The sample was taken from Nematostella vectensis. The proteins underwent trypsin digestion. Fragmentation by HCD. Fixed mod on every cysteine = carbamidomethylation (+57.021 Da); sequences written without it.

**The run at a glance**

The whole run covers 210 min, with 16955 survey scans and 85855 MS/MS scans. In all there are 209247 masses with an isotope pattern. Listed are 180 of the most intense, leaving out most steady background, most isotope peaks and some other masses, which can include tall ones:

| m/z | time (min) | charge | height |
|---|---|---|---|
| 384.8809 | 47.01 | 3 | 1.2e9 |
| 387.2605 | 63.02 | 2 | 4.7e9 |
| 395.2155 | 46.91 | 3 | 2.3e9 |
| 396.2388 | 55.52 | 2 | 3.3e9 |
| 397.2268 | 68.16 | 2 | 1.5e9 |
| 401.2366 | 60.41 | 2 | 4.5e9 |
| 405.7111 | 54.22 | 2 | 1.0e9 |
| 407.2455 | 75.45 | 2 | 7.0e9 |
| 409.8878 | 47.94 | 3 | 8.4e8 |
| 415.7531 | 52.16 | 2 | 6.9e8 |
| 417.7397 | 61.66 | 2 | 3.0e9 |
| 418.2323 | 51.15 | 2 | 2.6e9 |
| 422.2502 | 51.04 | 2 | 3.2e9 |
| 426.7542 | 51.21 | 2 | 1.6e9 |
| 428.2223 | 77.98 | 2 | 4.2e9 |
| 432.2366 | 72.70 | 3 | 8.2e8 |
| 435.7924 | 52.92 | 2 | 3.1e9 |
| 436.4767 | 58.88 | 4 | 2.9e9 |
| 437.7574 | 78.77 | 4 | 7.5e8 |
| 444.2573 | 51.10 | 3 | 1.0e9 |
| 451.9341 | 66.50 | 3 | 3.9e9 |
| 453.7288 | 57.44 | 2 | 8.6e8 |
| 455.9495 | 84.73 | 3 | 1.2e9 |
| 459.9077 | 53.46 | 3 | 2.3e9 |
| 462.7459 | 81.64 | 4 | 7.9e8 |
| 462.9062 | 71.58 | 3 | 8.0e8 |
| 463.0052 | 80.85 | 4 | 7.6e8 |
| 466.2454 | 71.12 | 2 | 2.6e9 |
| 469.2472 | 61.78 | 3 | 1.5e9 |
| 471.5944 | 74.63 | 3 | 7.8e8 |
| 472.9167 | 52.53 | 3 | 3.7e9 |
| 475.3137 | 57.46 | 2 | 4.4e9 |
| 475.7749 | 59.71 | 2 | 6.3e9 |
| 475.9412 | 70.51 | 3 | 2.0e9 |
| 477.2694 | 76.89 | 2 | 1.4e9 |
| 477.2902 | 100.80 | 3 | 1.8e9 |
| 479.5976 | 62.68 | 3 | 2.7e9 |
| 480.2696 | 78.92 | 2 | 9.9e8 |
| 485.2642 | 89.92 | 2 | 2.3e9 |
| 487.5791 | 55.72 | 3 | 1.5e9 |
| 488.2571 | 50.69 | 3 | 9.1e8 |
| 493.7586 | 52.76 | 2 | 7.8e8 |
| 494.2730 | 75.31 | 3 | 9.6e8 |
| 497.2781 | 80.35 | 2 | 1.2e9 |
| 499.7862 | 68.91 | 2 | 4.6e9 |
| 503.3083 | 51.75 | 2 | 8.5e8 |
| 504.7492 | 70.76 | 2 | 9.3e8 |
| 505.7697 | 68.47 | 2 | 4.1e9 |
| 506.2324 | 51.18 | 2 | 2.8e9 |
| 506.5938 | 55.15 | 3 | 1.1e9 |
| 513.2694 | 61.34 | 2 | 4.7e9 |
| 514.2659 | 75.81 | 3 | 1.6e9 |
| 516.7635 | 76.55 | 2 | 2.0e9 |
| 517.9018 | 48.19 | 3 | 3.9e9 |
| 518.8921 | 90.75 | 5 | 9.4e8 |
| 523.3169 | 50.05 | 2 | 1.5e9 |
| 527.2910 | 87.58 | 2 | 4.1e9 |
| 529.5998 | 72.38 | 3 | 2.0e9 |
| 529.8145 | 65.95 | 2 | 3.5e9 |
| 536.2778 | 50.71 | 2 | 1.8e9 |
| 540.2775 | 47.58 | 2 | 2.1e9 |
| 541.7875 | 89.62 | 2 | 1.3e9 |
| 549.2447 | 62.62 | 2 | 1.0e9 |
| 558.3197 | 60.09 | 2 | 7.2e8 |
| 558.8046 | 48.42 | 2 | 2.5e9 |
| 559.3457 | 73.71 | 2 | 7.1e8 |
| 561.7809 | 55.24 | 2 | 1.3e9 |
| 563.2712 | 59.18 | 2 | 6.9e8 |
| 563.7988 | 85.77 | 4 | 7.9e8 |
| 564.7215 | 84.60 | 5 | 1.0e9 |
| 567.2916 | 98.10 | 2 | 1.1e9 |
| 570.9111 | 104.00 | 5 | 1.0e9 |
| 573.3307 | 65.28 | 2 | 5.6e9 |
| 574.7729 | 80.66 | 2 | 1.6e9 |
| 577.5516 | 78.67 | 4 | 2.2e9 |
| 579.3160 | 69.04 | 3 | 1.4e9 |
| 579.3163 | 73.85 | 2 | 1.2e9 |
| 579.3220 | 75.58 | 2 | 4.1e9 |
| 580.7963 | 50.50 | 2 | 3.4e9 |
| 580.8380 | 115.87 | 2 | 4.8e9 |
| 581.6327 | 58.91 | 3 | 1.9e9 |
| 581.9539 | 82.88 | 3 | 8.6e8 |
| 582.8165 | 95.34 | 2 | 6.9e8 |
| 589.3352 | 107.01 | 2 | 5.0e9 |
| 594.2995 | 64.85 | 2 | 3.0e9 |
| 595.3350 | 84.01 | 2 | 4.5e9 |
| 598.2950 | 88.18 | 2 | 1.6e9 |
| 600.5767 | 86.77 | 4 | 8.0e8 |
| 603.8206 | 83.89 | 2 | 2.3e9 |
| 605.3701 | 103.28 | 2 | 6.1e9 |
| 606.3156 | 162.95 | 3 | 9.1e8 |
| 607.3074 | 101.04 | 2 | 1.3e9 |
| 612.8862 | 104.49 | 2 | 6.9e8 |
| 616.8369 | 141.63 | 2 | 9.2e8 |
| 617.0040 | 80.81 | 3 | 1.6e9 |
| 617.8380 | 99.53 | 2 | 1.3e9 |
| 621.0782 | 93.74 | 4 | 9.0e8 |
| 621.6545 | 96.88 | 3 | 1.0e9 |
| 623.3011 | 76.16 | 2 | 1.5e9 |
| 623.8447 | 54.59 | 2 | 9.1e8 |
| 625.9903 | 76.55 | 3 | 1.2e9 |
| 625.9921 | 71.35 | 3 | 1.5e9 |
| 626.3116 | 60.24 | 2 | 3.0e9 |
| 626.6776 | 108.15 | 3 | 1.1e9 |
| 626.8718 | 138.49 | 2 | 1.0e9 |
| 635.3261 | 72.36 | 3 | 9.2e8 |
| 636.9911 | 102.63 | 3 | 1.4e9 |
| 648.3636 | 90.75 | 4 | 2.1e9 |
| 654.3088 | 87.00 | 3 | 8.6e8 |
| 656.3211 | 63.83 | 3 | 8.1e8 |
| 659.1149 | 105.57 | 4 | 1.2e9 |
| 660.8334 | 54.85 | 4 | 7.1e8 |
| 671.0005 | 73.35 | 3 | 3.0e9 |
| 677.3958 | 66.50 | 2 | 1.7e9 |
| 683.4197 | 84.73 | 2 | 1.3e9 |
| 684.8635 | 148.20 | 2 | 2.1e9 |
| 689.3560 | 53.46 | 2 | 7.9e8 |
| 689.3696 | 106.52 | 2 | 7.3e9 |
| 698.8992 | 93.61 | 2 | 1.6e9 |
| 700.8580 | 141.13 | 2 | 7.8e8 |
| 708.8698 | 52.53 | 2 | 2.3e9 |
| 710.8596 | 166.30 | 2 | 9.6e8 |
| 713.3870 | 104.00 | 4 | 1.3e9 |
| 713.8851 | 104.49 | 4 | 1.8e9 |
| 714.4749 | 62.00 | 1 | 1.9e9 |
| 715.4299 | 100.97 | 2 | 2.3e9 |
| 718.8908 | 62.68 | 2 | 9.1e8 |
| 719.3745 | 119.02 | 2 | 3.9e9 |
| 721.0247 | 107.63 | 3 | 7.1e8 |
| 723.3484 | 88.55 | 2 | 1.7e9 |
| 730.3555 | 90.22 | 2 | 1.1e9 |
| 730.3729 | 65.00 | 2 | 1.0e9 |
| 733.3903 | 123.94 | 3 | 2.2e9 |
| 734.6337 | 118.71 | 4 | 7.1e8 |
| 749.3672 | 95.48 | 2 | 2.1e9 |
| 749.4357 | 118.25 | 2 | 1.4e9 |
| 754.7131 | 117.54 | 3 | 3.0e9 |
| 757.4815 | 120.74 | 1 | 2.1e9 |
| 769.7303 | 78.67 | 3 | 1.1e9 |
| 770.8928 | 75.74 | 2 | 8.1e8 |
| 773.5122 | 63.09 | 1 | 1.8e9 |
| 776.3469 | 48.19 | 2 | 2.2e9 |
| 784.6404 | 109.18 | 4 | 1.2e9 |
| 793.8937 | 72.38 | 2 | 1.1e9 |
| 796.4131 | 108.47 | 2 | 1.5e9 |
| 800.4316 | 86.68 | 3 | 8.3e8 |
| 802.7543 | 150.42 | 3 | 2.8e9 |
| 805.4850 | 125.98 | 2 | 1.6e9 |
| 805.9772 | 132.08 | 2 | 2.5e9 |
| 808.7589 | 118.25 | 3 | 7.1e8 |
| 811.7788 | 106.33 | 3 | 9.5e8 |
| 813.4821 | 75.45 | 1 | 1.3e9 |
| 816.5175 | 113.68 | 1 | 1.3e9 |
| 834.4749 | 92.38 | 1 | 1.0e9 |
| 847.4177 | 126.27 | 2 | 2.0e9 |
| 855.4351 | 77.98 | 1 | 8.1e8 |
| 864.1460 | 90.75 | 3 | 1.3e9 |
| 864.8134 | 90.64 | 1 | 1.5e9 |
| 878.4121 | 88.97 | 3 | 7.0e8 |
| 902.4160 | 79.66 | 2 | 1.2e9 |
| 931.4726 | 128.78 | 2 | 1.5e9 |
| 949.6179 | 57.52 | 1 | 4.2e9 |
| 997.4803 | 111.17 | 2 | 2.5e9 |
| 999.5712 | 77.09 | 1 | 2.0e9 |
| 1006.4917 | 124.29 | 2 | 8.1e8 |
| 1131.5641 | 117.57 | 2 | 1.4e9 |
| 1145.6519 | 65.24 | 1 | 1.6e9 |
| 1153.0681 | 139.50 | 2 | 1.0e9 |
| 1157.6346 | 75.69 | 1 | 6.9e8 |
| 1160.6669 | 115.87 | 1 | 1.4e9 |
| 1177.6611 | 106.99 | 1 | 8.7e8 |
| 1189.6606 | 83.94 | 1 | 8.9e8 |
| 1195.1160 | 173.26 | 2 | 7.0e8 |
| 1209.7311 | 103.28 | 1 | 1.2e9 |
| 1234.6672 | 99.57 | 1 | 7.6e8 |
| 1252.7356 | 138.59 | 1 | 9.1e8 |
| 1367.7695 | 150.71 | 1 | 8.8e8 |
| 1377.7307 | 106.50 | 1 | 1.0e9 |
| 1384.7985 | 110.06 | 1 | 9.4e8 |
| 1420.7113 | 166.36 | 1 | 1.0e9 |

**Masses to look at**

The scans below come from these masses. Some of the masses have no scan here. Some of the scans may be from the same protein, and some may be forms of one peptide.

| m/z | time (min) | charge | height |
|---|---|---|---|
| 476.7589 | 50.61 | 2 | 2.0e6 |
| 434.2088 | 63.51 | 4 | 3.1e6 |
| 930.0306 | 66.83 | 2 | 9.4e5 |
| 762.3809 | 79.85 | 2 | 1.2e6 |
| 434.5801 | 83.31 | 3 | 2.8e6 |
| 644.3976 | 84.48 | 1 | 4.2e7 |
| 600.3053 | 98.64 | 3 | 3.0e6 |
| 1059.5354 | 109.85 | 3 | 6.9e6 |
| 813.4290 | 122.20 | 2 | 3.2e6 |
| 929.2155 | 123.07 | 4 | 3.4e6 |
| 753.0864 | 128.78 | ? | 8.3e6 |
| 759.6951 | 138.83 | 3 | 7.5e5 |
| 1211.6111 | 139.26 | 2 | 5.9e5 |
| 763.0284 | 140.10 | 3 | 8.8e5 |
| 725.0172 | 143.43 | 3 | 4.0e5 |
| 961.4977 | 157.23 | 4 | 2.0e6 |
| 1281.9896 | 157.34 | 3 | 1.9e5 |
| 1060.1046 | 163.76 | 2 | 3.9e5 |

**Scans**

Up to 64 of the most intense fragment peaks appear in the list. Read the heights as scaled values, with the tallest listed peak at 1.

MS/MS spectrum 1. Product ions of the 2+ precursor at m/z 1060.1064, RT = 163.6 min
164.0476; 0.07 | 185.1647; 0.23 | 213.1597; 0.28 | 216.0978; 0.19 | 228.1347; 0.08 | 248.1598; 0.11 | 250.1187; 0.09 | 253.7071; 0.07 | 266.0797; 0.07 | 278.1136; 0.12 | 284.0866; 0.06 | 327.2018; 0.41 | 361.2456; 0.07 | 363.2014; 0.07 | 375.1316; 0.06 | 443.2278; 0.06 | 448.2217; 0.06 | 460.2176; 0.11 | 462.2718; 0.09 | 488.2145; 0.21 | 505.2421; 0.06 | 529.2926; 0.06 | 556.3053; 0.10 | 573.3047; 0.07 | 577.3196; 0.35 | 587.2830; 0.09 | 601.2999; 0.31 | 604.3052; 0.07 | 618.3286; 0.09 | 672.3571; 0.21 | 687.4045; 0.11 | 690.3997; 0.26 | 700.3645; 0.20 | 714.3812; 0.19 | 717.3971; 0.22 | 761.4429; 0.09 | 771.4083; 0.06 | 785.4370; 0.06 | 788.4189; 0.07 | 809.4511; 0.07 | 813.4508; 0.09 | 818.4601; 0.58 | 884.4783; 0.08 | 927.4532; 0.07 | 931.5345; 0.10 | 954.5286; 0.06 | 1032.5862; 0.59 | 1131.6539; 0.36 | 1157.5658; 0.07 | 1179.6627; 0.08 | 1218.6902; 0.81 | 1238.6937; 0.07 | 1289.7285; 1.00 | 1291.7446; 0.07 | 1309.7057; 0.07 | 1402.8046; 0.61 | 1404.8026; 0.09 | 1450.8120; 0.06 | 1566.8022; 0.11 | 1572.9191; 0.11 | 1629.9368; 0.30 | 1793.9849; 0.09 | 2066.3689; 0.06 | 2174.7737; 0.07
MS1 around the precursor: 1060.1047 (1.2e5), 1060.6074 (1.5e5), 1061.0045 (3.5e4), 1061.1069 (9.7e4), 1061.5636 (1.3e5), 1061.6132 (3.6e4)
Possible identities:
  LVNYGGLLASVTLGAISEITK, 0.99
Peak assignments: 185.1647 = a2; 213.1597 = b2; 228.1347 = GGL internal; 248.1598 = y2; 250.1187 = NY-CO internal; 278.1136 = NY internal; 327.2018 = b3; 361.2456 = y3; 577.3196 = y5; 587.2830 = b6-NH3; 604.3052 = b6; 690.3997 = y6; 700.3645 = b7-NH3; 717.3971 = b7; 761.4429 = y7; 813.4508 = b8-NH3; 818.4601 = y8; 884.4783 = b9-NH3; 931.5345 = y9; 1032.5862 = y10; 1131.6539 = y11; 1218.6902 = y12; 1289.7285 = y13; 1402.8046 = y14; 1572.9191 = y16; 1629.9368 = b17

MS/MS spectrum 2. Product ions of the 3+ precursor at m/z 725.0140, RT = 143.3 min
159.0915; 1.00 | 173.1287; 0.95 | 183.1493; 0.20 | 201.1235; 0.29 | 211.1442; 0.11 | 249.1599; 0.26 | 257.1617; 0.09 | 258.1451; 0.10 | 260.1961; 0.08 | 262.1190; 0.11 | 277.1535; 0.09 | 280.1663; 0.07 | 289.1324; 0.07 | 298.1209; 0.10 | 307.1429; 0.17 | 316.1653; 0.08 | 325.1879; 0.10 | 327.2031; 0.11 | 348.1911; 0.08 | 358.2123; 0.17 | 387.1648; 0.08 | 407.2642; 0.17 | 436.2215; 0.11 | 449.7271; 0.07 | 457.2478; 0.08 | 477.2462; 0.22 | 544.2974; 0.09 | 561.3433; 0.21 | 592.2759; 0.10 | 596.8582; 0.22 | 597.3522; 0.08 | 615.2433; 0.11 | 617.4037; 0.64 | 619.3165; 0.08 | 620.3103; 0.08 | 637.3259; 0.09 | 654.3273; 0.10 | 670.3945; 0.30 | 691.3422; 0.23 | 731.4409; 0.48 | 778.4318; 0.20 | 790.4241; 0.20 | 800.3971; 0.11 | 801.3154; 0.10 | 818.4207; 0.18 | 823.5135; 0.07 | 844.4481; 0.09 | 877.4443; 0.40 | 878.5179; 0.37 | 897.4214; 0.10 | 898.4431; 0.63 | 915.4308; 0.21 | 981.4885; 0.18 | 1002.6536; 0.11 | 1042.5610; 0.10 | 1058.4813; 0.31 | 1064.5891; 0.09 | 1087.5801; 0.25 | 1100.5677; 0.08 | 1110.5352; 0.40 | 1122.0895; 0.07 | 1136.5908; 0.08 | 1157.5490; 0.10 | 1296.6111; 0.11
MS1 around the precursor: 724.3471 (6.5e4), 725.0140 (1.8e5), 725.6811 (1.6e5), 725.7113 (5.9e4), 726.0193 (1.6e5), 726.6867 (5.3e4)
Possible identities:
  QVVFYYDVVCPFAFMASK as its M+2 isotope, 0.99
Peak assignments: 327.2031 = b3; 436.2215 = y4; 449.7271 = y8++; 457.2478 = b4-NH3; 619.3165 = b5-H2O; 620.3103 = b5-NH3; 637.3259 = b5; 654.3273 = y6; 800.3971 = b6; 897.4214 = b7-H2O; 898.4431 = y8; 915.4308 = b7; 1058.4813 = y9; 1157.5490 = y10

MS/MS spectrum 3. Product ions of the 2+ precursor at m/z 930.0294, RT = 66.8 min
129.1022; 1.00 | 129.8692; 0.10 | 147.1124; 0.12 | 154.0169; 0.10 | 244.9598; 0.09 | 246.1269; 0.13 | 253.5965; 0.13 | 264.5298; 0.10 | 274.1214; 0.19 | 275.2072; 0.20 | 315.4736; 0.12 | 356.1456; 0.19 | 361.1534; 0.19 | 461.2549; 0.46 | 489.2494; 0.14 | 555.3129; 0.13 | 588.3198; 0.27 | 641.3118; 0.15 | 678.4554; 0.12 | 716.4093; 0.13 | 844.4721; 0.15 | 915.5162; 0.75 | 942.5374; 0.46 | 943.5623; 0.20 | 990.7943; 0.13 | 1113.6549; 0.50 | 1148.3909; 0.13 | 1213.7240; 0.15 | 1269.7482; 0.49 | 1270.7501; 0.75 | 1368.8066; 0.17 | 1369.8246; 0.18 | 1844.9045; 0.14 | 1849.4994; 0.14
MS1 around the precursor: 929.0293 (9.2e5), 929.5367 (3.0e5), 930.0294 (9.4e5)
Possible identities:
  KSCIVGVVVPEETALKK as its M+2 isotope, 0.90
Peak assignments: 129.1022 = y1-H2O; 147.1124 = y1; 275.2072 = y2; 356.1456 = PEE internal; 361.1534 = SCI internal; 461.2549 = a4; 489.2494 = b4; 588.3198 = b5; 641.3118 = PEETAL internal; 915.5162 = y8; 942.5374 = b9; 1113.6549 = y10; 1269.7482 = y12; 1270.7501 = y12 iso1; 1368.8066 = y13

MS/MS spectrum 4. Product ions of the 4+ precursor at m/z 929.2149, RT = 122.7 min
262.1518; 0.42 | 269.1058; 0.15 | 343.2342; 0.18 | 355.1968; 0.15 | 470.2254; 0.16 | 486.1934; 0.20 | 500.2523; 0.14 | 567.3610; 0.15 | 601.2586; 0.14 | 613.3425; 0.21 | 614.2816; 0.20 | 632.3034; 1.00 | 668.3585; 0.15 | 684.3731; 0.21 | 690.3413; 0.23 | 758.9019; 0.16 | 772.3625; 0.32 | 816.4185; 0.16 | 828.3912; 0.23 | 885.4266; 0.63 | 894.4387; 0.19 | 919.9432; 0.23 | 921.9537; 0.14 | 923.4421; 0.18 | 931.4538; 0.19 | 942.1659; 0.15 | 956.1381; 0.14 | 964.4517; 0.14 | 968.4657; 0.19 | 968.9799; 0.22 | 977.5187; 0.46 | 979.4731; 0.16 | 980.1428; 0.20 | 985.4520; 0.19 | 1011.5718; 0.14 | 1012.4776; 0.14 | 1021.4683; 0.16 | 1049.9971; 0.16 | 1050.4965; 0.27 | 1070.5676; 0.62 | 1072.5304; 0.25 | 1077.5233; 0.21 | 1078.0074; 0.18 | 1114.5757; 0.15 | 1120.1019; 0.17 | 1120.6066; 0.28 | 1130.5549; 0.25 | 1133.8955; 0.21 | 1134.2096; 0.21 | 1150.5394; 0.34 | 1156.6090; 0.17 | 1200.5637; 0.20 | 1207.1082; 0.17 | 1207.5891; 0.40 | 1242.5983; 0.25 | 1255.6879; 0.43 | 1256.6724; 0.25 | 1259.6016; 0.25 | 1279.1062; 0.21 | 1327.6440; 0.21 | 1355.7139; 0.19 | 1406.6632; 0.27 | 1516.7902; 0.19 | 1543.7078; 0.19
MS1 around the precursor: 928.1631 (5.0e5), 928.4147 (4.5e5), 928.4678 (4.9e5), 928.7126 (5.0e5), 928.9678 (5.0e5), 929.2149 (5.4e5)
Possible identities:
  LAQGEYIAPEKIEAVYMQCPLVHQVFVYGDSR as its M+3 isotope, 0.80
  other, 0.20
Peak assignments: 262.1518 = y2; 758.9019 = y13++; 894.4387 = y15-NH3++; 968.4657 = y16++; 1049.9971 = y17++; 1050.4965 = y17++ iso1; 1072.5304 = b10; 1207.5891 = y10; 1516.7902 = y13

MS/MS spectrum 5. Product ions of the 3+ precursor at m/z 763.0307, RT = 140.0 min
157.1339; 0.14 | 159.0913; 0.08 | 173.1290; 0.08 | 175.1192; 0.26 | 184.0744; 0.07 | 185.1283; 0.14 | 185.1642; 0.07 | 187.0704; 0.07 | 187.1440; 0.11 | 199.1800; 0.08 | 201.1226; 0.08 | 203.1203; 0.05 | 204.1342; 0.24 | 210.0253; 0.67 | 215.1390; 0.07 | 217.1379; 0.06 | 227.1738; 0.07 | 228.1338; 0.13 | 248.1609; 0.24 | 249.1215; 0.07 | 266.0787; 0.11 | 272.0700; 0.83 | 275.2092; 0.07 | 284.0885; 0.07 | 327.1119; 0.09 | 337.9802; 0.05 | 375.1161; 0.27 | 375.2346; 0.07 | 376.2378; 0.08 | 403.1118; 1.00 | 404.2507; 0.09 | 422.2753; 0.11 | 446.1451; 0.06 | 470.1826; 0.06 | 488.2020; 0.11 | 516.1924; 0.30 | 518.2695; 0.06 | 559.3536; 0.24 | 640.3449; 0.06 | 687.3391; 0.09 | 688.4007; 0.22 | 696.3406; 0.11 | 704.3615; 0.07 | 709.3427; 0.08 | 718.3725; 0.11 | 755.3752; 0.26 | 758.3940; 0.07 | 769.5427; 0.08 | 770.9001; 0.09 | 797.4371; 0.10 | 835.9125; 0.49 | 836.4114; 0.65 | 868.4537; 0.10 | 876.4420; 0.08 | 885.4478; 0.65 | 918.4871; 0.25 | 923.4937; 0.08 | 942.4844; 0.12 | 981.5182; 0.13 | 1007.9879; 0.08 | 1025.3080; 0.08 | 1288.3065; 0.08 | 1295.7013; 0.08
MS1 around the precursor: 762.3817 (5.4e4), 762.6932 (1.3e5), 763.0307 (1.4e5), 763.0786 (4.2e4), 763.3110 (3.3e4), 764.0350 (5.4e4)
Possible identities: unassigned

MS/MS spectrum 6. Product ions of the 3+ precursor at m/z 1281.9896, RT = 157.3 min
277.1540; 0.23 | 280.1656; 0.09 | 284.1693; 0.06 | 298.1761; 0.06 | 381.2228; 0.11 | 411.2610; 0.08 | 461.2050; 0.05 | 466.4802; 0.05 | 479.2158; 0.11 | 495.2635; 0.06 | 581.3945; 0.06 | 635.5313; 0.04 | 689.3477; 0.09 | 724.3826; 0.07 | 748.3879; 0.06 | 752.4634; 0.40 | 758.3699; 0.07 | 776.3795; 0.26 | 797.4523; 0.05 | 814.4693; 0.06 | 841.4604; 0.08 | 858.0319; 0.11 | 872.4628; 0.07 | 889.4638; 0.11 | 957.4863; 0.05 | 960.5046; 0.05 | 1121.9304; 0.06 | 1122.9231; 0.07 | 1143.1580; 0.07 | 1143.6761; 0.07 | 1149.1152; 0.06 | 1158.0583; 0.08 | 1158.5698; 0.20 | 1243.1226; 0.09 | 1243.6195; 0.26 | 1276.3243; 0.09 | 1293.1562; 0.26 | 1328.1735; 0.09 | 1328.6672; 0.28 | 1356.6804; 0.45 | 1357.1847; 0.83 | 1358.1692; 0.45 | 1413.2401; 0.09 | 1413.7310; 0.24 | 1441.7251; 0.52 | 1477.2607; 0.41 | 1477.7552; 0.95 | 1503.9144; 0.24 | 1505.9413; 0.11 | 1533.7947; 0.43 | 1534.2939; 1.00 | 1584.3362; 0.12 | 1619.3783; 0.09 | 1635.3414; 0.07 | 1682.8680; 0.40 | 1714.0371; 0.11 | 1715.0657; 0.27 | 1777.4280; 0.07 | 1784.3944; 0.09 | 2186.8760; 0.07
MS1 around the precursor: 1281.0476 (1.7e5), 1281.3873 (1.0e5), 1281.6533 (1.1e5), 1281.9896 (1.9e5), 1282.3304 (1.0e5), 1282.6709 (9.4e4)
Possible identities:
  YLSDPTVLAGLGAVAVGSLLYMATRPSESACPVN(deam)PHK as its M+1 isotope, 0.75
  YLSDPTVLAGLGAVAVGSLLYMATRPSESACPVNPHK as its M+2 isotope, 0.15
Peak assignments (best match): 277.1540 = b2; 280.1656 = PTV-H2O internal; 284.1693 = y2; 298.1761 = PTV internal; 381.2228 = y3; 411.2610 = PTVL internal; 461.2050 = b4-H2O; 479.2158 = b4; 748.3879 = a7; 758.3699 = b7-H2O; 776.3795 = b7; 889.4638 = b8; 960.5046 = b9; 1158.5698 = y21++; 1243.6195 = y23++; 1293.1562 = y24++; 1328.6672 = y25++; 1357.1847 = y26++; 1413.7310 = y27++; 1477.7552 = y29++; 1534.2939 = y30++; 1682.8680 = y33++

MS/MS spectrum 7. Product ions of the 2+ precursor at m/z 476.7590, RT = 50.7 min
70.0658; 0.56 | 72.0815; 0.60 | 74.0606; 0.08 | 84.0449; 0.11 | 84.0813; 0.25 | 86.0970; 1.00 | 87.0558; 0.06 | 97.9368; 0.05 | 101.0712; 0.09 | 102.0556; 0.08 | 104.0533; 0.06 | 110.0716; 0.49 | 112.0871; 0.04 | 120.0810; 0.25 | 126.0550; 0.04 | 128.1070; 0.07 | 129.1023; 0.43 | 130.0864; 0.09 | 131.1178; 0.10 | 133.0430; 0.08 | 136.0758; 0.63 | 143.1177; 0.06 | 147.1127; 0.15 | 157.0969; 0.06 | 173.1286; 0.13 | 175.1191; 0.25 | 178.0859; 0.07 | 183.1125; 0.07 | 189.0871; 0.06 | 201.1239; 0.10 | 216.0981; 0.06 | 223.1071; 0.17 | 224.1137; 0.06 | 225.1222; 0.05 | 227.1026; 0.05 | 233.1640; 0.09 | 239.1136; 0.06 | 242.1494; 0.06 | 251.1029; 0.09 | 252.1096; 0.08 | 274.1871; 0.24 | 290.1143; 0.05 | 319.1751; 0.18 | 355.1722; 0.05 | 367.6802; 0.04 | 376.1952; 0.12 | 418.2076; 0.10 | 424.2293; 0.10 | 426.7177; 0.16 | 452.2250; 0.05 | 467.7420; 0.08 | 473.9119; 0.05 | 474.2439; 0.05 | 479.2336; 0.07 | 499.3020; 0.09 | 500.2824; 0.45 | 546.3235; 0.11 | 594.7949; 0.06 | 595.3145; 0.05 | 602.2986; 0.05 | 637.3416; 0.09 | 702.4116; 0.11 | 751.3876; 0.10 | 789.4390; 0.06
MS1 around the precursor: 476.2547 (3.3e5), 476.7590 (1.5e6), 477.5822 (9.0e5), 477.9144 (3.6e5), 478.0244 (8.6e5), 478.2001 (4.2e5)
Possible identities:
  YSGVGGTLAK, 0.90
Peak assignments: 72.0815 = V immonium; 74.0606 = T immonium; 84.0813 = K-NH3 immonium; 86.0970 = L/I immonium; 129.1023 = y1-H2O; 130.0864 = y1-NH3; 136.0758 = Y immonium; 147.1127 = y1; 201.1239 = y2-NH3; 216.0981 = GGT internal; 223.1071 = a2; 251.1029 = b2; 290.1143 = b3-H2O; 546.3235 = y6; 702.4116 = y8; 789.4390 = y9

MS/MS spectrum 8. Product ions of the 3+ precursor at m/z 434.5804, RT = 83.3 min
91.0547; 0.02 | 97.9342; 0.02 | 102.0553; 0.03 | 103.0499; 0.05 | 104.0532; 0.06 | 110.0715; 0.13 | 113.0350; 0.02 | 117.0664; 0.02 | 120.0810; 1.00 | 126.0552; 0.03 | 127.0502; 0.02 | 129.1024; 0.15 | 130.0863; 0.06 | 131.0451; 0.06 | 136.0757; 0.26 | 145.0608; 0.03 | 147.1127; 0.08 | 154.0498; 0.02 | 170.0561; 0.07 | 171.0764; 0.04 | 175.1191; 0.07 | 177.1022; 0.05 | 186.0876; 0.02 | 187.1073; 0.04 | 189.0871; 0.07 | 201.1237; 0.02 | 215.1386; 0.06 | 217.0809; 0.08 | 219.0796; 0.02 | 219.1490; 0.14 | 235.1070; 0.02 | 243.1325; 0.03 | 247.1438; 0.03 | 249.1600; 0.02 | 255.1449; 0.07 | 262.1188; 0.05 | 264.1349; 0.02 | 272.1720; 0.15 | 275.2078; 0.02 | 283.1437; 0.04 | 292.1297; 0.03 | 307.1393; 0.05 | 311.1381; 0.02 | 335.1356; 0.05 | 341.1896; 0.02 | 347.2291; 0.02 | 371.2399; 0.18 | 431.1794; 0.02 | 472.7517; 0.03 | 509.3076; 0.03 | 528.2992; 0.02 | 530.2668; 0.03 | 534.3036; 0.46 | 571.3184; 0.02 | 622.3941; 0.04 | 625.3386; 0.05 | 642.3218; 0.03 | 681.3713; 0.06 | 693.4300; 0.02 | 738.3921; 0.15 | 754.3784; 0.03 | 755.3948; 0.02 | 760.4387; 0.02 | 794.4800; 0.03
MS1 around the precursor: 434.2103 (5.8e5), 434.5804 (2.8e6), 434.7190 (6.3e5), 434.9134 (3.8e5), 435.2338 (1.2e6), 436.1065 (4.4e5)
Possible identities:
  FVFNTALSFKK, 0.99
Peak assignments: 120.0810 = F immonium; 129.1024 = y1-H2O; 130.0863 = y1-NH3; 147.1127 = y1; 219.1490 = a2; 247.1438 = b2; 275.2078 = y2; 509.3076 = y4; 528.2992 = y9++; 622.3941 = y5; 693.4300 = y6; 794.4800 = y7

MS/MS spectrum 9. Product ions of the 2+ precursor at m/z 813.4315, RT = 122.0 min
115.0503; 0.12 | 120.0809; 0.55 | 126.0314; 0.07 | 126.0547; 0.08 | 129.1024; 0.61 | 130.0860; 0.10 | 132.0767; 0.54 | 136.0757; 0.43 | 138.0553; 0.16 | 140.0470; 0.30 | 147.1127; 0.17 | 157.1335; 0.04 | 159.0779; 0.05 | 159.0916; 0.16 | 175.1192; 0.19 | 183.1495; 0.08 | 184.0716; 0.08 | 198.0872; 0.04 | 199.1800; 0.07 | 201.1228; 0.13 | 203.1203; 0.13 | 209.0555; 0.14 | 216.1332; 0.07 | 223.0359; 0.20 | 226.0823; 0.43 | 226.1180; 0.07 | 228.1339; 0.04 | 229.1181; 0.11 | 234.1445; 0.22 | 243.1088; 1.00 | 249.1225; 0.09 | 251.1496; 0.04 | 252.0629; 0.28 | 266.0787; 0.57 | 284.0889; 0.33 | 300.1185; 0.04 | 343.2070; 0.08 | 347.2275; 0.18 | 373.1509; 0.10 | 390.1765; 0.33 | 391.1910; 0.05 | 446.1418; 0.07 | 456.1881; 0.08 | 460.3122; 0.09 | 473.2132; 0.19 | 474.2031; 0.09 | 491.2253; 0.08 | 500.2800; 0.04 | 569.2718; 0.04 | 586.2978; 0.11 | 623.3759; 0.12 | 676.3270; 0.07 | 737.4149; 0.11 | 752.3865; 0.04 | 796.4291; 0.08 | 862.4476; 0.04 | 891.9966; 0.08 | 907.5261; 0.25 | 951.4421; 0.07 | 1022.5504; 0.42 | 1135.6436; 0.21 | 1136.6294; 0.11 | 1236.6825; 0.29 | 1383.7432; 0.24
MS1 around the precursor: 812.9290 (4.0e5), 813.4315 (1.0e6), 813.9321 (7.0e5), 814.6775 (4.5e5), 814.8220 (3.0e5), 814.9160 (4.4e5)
Possible identities:
  NQFTIDGLNYLLSK, 0.99
Peak assignments: 120.0809 = F immonium; 129.1024 = y1-H2O; 130.0860 = y1-NH3; 136.0757 = Y immonium; 147.1127 = y1; 201.1228 = LS internal; 216.1332 = y2-H2O; 226.0823 = b2-NH3; 228.1339 = LN internal; 229.1181 = ID internal; 234.1445 = y2; 243.1088 = b2; 249.1225 = FT internal; 347.2275 = y3; 373.1509 = b3-NH3; 390.1765 = b3; 460.3122 = y4; 473.2132 = b4-H2O; 474.2031 = b4-NH3; 491.2253 = b4; 586.2978 = b5-H2O; 623.3759 = y5; 737.4149 = y6; 907.5261 = y8; 1022.5504 = y9; 1135.6436 = y10; 1236.6825 = y11; 1383.7432 = y12

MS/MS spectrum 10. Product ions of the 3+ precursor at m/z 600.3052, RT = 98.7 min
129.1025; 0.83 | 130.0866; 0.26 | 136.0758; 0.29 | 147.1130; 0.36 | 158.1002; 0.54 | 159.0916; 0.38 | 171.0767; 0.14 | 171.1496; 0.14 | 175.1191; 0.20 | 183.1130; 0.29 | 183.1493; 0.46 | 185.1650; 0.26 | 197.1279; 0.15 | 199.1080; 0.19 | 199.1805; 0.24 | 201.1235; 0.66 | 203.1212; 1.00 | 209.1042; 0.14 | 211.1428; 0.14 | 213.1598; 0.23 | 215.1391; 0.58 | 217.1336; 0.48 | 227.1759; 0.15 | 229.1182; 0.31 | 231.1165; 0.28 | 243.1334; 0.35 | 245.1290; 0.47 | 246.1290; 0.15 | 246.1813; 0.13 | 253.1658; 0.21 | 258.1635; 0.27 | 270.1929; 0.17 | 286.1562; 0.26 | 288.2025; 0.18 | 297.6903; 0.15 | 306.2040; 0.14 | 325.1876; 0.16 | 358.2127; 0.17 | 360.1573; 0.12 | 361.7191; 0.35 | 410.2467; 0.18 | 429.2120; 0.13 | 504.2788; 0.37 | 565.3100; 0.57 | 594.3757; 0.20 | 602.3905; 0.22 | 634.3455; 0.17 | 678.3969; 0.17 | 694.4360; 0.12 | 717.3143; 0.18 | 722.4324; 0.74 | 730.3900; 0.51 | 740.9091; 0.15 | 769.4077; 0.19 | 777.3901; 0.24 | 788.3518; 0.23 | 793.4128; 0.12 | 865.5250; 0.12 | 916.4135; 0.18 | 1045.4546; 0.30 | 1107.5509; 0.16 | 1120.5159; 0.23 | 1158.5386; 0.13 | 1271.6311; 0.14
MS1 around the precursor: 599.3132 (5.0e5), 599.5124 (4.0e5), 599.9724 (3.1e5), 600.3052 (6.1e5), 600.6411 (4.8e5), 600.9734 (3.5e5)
Possible identities:
  IEWVLIEQACAMHAK, 0.99
Peak assignments: 129.1025 = y1-H2O; 130.0866 = y1-NH3; 147.1130 = y1; 159.0916 = W immonium; 201.1235 = y2-NH3; 215.1391 = a2; 243.1334 = b2; 429.2120 = b3; 717.3143 = y6; 788.3518 = y7; 916.4135 = y8; 1045.4546 = y9; 1158.5386 = y10; 1271.6311 = y11

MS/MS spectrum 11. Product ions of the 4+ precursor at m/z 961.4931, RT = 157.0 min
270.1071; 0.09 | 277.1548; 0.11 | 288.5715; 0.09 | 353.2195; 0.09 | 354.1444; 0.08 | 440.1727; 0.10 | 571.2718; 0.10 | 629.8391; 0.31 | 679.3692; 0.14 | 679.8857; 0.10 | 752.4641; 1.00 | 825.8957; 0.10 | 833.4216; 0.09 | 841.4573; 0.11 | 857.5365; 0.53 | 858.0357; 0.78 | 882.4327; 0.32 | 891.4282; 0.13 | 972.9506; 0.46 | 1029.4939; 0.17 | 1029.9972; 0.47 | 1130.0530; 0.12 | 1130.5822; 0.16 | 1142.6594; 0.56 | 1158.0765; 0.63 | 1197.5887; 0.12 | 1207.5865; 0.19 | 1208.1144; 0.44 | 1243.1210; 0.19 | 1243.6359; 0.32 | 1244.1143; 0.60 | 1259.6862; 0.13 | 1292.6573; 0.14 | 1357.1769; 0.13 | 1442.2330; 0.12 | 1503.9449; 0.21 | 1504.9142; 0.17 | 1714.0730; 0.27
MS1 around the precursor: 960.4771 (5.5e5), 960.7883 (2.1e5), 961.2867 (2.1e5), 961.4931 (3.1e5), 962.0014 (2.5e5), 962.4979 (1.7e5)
Possible identities:
  YLSDPTVLAGLGAVAVGSLLYMATRPSESACPVNPHK as its M+1 isotope, 0.90
Peak assignments: 277.1548 = b2; 825.8957 = y15++; 882.4327 = y16-H2O++; 891.4282 = y16++; 972.9506 = y17++; 1029.4939 = y18++; 1029.9972 = y18++ iso1; 1158.0765 = y21++; 1207.5865 = y22++; 1243.1210 = y23++; 1292.6573 = y24++

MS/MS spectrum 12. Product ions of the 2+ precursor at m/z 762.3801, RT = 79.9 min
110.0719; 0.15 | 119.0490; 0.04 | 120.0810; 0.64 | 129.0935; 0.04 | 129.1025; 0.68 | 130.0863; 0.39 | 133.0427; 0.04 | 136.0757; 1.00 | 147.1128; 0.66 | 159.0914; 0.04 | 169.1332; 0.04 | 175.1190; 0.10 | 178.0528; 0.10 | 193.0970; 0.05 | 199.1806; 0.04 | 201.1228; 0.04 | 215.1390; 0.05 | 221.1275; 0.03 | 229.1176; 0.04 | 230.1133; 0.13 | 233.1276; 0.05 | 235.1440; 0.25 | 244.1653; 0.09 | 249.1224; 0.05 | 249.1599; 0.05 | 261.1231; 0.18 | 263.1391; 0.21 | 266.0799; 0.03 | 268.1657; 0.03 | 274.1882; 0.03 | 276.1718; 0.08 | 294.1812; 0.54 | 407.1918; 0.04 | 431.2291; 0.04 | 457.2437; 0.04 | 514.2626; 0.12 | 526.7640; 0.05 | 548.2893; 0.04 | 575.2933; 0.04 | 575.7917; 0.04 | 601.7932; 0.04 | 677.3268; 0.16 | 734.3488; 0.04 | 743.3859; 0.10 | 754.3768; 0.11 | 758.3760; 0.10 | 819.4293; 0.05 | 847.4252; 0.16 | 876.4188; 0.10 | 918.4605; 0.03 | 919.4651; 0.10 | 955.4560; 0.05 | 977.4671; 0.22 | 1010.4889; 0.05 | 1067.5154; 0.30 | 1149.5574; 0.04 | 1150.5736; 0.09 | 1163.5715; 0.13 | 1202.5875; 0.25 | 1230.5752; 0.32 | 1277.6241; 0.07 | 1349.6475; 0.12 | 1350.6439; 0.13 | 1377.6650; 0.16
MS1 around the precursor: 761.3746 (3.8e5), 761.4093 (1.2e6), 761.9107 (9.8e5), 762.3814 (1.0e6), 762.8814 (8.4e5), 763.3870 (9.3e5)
Possible identities:
  IYRDEGLYGYFK, 0.99
Peak assignments: 120.0810 = F immonium; 129.1025 = y1-H2O; 130.0863 = y1-NH3; 136.0757 = Y immonium; 147.1128 = y1; 249.1599 = a2; 276.1718 = y2-H2O; 294.1812 = y2; 457.2437 = y3; 514.2626 = y4; 548.2893 = b4; 677.3268 = b5; 734.3488 = b6; 847.4252 = b7; 1010.4889 = b8; 1067.5154 = b9; 1202.5875 = a10; 1230.5752 = b10; 1349.6475 = a11; 1350.6439 = a11 iso1; 1377.6650 = b11

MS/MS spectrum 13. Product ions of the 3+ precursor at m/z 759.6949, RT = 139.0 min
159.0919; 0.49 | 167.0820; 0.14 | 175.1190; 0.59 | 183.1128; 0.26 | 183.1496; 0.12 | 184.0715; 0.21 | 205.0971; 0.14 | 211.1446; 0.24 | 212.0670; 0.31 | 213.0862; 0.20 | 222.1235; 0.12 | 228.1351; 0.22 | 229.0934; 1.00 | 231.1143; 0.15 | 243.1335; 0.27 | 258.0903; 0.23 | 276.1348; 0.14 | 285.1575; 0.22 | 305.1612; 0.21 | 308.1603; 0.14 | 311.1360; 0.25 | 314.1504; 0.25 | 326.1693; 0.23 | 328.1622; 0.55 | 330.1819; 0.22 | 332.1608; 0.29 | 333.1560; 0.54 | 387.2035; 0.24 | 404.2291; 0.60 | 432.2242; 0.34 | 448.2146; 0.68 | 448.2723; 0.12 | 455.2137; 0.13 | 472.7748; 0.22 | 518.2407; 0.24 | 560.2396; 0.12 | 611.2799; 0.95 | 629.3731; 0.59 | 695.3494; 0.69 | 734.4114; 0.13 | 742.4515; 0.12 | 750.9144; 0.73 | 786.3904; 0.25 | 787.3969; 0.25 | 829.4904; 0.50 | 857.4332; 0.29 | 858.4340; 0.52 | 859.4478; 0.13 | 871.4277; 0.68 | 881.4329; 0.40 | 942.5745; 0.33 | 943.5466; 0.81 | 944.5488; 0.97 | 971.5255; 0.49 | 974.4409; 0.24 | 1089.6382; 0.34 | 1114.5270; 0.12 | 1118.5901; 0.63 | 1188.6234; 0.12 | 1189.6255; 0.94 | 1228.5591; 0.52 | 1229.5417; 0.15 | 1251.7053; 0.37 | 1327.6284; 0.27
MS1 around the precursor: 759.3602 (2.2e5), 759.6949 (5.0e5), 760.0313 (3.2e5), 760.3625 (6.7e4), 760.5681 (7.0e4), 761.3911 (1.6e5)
Possible identities:
  GAFGVPSFWVNNELFYGTDR as its M+1 isotope, 0.98
Peak assignments: 159.0919 = W immonium; 175.1190 = y1; 276.1348 = b3; 305.1612 = a4; 314.1504 = PSF-H2O internal; 328.1622 = VNN internal; 332.1608 = PSF internal; 333.1560 = b4; 404.2291 = a5; 432.2242 = b5; 448.2146 = y4; 518.2407 = PSFW internal; 611.2799 = y5; 871.4277 = y7; 1114.5270 = y9; 1228.5591 = y10; 1327.6284 = y11

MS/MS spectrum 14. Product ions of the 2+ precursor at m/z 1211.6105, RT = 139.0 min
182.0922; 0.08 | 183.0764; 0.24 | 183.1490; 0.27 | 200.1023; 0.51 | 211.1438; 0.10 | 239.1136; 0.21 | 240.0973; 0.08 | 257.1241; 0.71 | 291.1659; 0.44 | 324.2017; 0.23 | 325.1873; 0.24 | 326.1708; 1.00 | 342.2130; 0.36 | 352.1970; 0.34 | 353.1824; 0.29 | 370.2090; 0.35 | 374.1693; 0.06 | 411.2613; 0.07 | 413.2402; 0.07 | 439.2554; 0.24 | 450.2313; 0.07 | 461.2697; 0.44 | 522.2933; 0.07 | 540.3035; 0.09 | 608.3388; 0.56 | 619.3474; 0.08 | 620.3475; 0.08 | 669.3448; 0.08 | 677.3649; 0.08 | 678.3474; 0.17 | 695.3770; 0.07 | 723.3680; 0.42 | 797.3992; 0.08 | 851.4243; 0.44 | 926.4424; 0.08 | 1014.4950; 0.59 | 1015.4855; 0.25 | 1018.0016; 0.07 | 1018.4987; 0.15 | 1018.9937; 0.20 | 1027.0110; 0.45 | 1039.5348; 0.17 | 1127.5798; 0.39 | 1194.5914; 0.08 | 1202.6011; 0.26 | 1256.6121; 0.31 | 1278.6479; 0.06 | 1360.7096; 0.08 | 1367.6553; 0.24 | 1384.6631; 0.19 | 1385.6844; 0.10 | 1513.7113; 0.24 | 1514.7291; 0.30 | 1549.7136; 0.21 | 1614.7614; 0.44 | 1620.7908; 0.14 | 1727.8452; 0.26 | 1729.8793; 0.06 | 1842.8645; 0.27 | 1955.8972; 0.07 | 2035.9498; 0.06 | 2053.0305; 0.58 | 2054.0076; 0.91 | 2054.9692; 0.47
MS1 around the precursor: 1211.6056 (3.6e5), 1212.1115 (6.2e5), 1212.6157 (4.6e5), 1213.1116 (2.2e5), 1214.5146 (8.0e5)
Possible identities:
  QAGLPLDLTEQELYQDFGLGSK, 0.99
Peak assignments: 182.0922 = b2-H2O; 183.0764 = b2-NH3; 183.1490 = LP-CO internal; 200.1023 = b2; 211.1438 = LP internal; 239.1136 = b3-H2O; 240.0973 = b3-NH3; 257.1241 = b3; 291.1659 = y3; 326.1708 = PLD internal; 342.2130 = a4; 352.1970 = b4-H2O; 353.1824 = b4-NH3; 370.2090 = b4; 439.2554 = LPLD internal; 450.2313 = b5-NH3; 461.2697 = y5; 540.3035 = PLDLT internal; 608.3388 = y6; 669.3448 = PLDLTE internal; 677.3649 = b7-H2O; 678.3474 = b7-NH3; 695.3770 = b7; 723.3680 = y7; 851.4243 = y8; 1014.4950 = y9; 1018.0016 = y18-H2O++; 1018.4987 = y18-NH3++; 1018.9937 = y18-NH3++ iso1; 1027.0110 = y18++; 1127.5798 = y10; 1202.6011 = precursor-H2O++; 1256.6121 = y11; 1367.6553 = y12-NH3; 1384.6631 = y12; 1513.7113 = y13; 1614.7614 = y14; 1727.8452 = y15; 1842.8645 = y16; 2035.9498 = y18-NH3; 2053.0305 = y18

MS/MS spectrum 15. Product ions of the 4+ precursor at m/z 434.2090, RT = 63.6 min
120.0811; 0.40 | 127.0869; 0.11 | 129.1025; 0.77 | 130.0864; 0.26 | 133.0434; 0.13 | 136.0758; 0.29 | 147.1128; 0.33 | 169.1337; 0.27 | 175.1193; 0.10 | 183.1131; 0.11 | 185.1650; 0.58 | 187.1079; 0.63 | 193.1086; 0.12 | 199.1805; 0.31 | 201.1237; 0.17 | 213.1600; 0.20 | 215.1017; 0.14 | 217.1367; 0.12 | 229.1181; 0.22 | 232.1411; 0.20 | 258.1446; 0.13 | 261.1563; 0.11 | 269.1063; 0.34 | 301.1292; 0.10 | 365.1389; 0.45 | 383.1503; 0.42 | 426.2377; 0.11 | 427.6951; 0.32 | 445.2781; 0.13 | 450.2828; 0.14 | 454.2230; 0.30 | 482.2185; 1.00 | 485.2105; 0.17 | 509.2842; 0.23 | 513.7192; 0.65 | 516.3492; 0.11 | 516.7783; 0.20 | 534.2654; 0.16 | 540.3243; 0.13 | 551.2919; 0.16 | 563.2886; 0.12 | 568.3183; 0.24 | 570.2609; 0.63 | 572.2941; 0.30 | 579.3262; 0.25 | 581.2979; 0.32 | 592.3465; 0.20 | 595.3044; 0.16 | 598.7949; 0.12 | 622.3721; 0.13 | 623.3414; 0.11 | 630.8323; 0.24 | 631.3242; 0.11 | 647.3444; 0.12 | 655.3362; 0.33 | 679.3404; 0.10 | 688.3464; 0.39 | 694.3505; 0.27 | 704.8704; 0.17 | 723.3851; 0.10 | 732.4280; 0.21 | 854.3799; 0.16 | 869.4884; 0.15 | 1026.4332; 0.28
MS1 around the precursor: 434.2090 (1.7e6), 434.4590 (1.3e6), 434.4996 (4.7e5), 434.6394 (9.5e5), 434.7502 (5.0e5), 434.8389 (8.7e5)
Possible identities:
  HMNVILGDCDEFRK, 0.99
Peak assignments: 120.0811 = F immonium; 129.1025 = y1-H2O; 130.0864 = y1-NH3; 133.0434 = C(cam) immonium; 147.1128 = y1; 269.1063 = b2; 365.1389 = b3-H2O; 383.1503 = b3; 427.6951 = y6++; 450.2828 = y3; 454.2230 = a4; 482.2185 = b4; 485.2105 = y7++; 513.7192 = y8++; 570.2609 = y9++; 579.3262 = y4; 595.3044 = b5; 694.3505 = y5; 854.3799 = y6; 1026.4332 = y8

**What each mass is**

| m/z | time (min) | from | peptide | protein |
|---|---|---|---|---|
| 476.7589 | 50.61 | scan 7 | YSGVGGTLAK | Mitochondrial carrier protein (A7SR69) |
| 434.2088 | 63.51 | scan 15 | HMNVILGDCDEFRK | Small nuclear ribonucleoprotein-associated protein (A7T1G2) |
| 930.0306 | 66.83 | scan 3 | KSCIVGVVVPEETALKK as its M+2 isotope | Long-chain-fatty-acid--CoA ligase (A7RQC0) |
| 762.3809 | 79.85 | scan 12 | IYRDEGLYGYFK | Mitochondrial carrier protein (A7SR69) |
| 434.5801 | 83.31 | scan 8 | FVFNTALSFKK | Long-chain-fatty-acid--CoA ligase (A7RQC0) |
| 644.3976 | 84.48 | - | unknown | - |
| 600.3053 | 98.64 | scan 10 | IEWVLIEQACAMHAK | Long-chain-fatty-acid--CoA ligase (A7RQC0) |
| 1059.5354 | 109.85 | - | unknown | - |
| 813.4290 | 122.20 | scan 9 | NQFTIDGLNYLLSK | Uncharacterized protein (A7RWQ1) |
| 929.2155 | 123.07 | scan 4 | LAQGEYIAPEKIEAVYMQCPLVHQVFVYGDSR as its M+3 isotope (uncertain) | Long-chain-fatty-acid--CoA ligase (A7RQC0), if the peptide is right |
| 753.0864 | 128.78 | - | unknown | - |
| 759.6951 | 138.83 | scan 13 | GAFGVPSFWVNNELFYGTDR as its M+1 isotope | C2H2-type domain-containing protein (A7S8K4) |
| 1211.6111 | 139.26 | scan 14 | QAGLPLDLTEQELYQDFGLGSK | Uncharacterized protein (A7RWQ1) |
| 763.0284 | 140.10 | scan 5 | unknown | - |
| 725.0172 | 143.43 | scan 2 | QVVFYYDVVCPFAFMASK as its M+2 isotope | C2H2-type domain-containing protein (A7S8K4) |
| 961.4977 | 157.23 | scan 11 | YLSDPTVLAGLGAVAVGSLLYMATRPSESACPVNPHK as its M+1 isotope | Long-chain-fatty-acid--CoA ligase (A7RQC0) |
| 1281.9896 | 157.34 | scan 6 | YLSDPTVLAGLGAVAVGSLLYMATRPSESACPVN(deam)PHK as its M+1 isotope (uncertain) | Long-chain-fatty-acid--CoA ligase (A7RQC0) |
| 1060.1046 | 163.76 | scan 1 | LVNYGGLLASVTLGAISEITK | ABC1 atypical kinase-like domain-containing protein (A7S9I4) |

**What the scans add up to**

- Scans 2 and 13: 2 peptides of C2H2-type domain-containing protein (NEMVEDRAFT_v1g243590, A7S8K4). These scans cover residues 3-20 and 313-332 of its 571 residues.
- Scans 3, 6, 8, 10 and 11: 4 peptides of Long-chain-fatty-acid--CoA ligase (NEMVEDRAFT_v1g239941, A7RQC0). These scans cover residues 12-48, 147-161, 377-387 and 551-567 of its 655 residues. Scan 4 may belong here too.
- Scans 7 and 12: 2 peptides of Mitochondrial carrier protein (NEMVEDRAFT_v1g128500, A7SR69). These scans cover residues 34-55 of its 291 residues.
- Scans 9 and 14: 2 peptides of Uncharacterized protein (NEMVEDRAFT_v1g203288, A7RWQ1). These scans cover residues 371-384 and 394-415 of its 440 residues.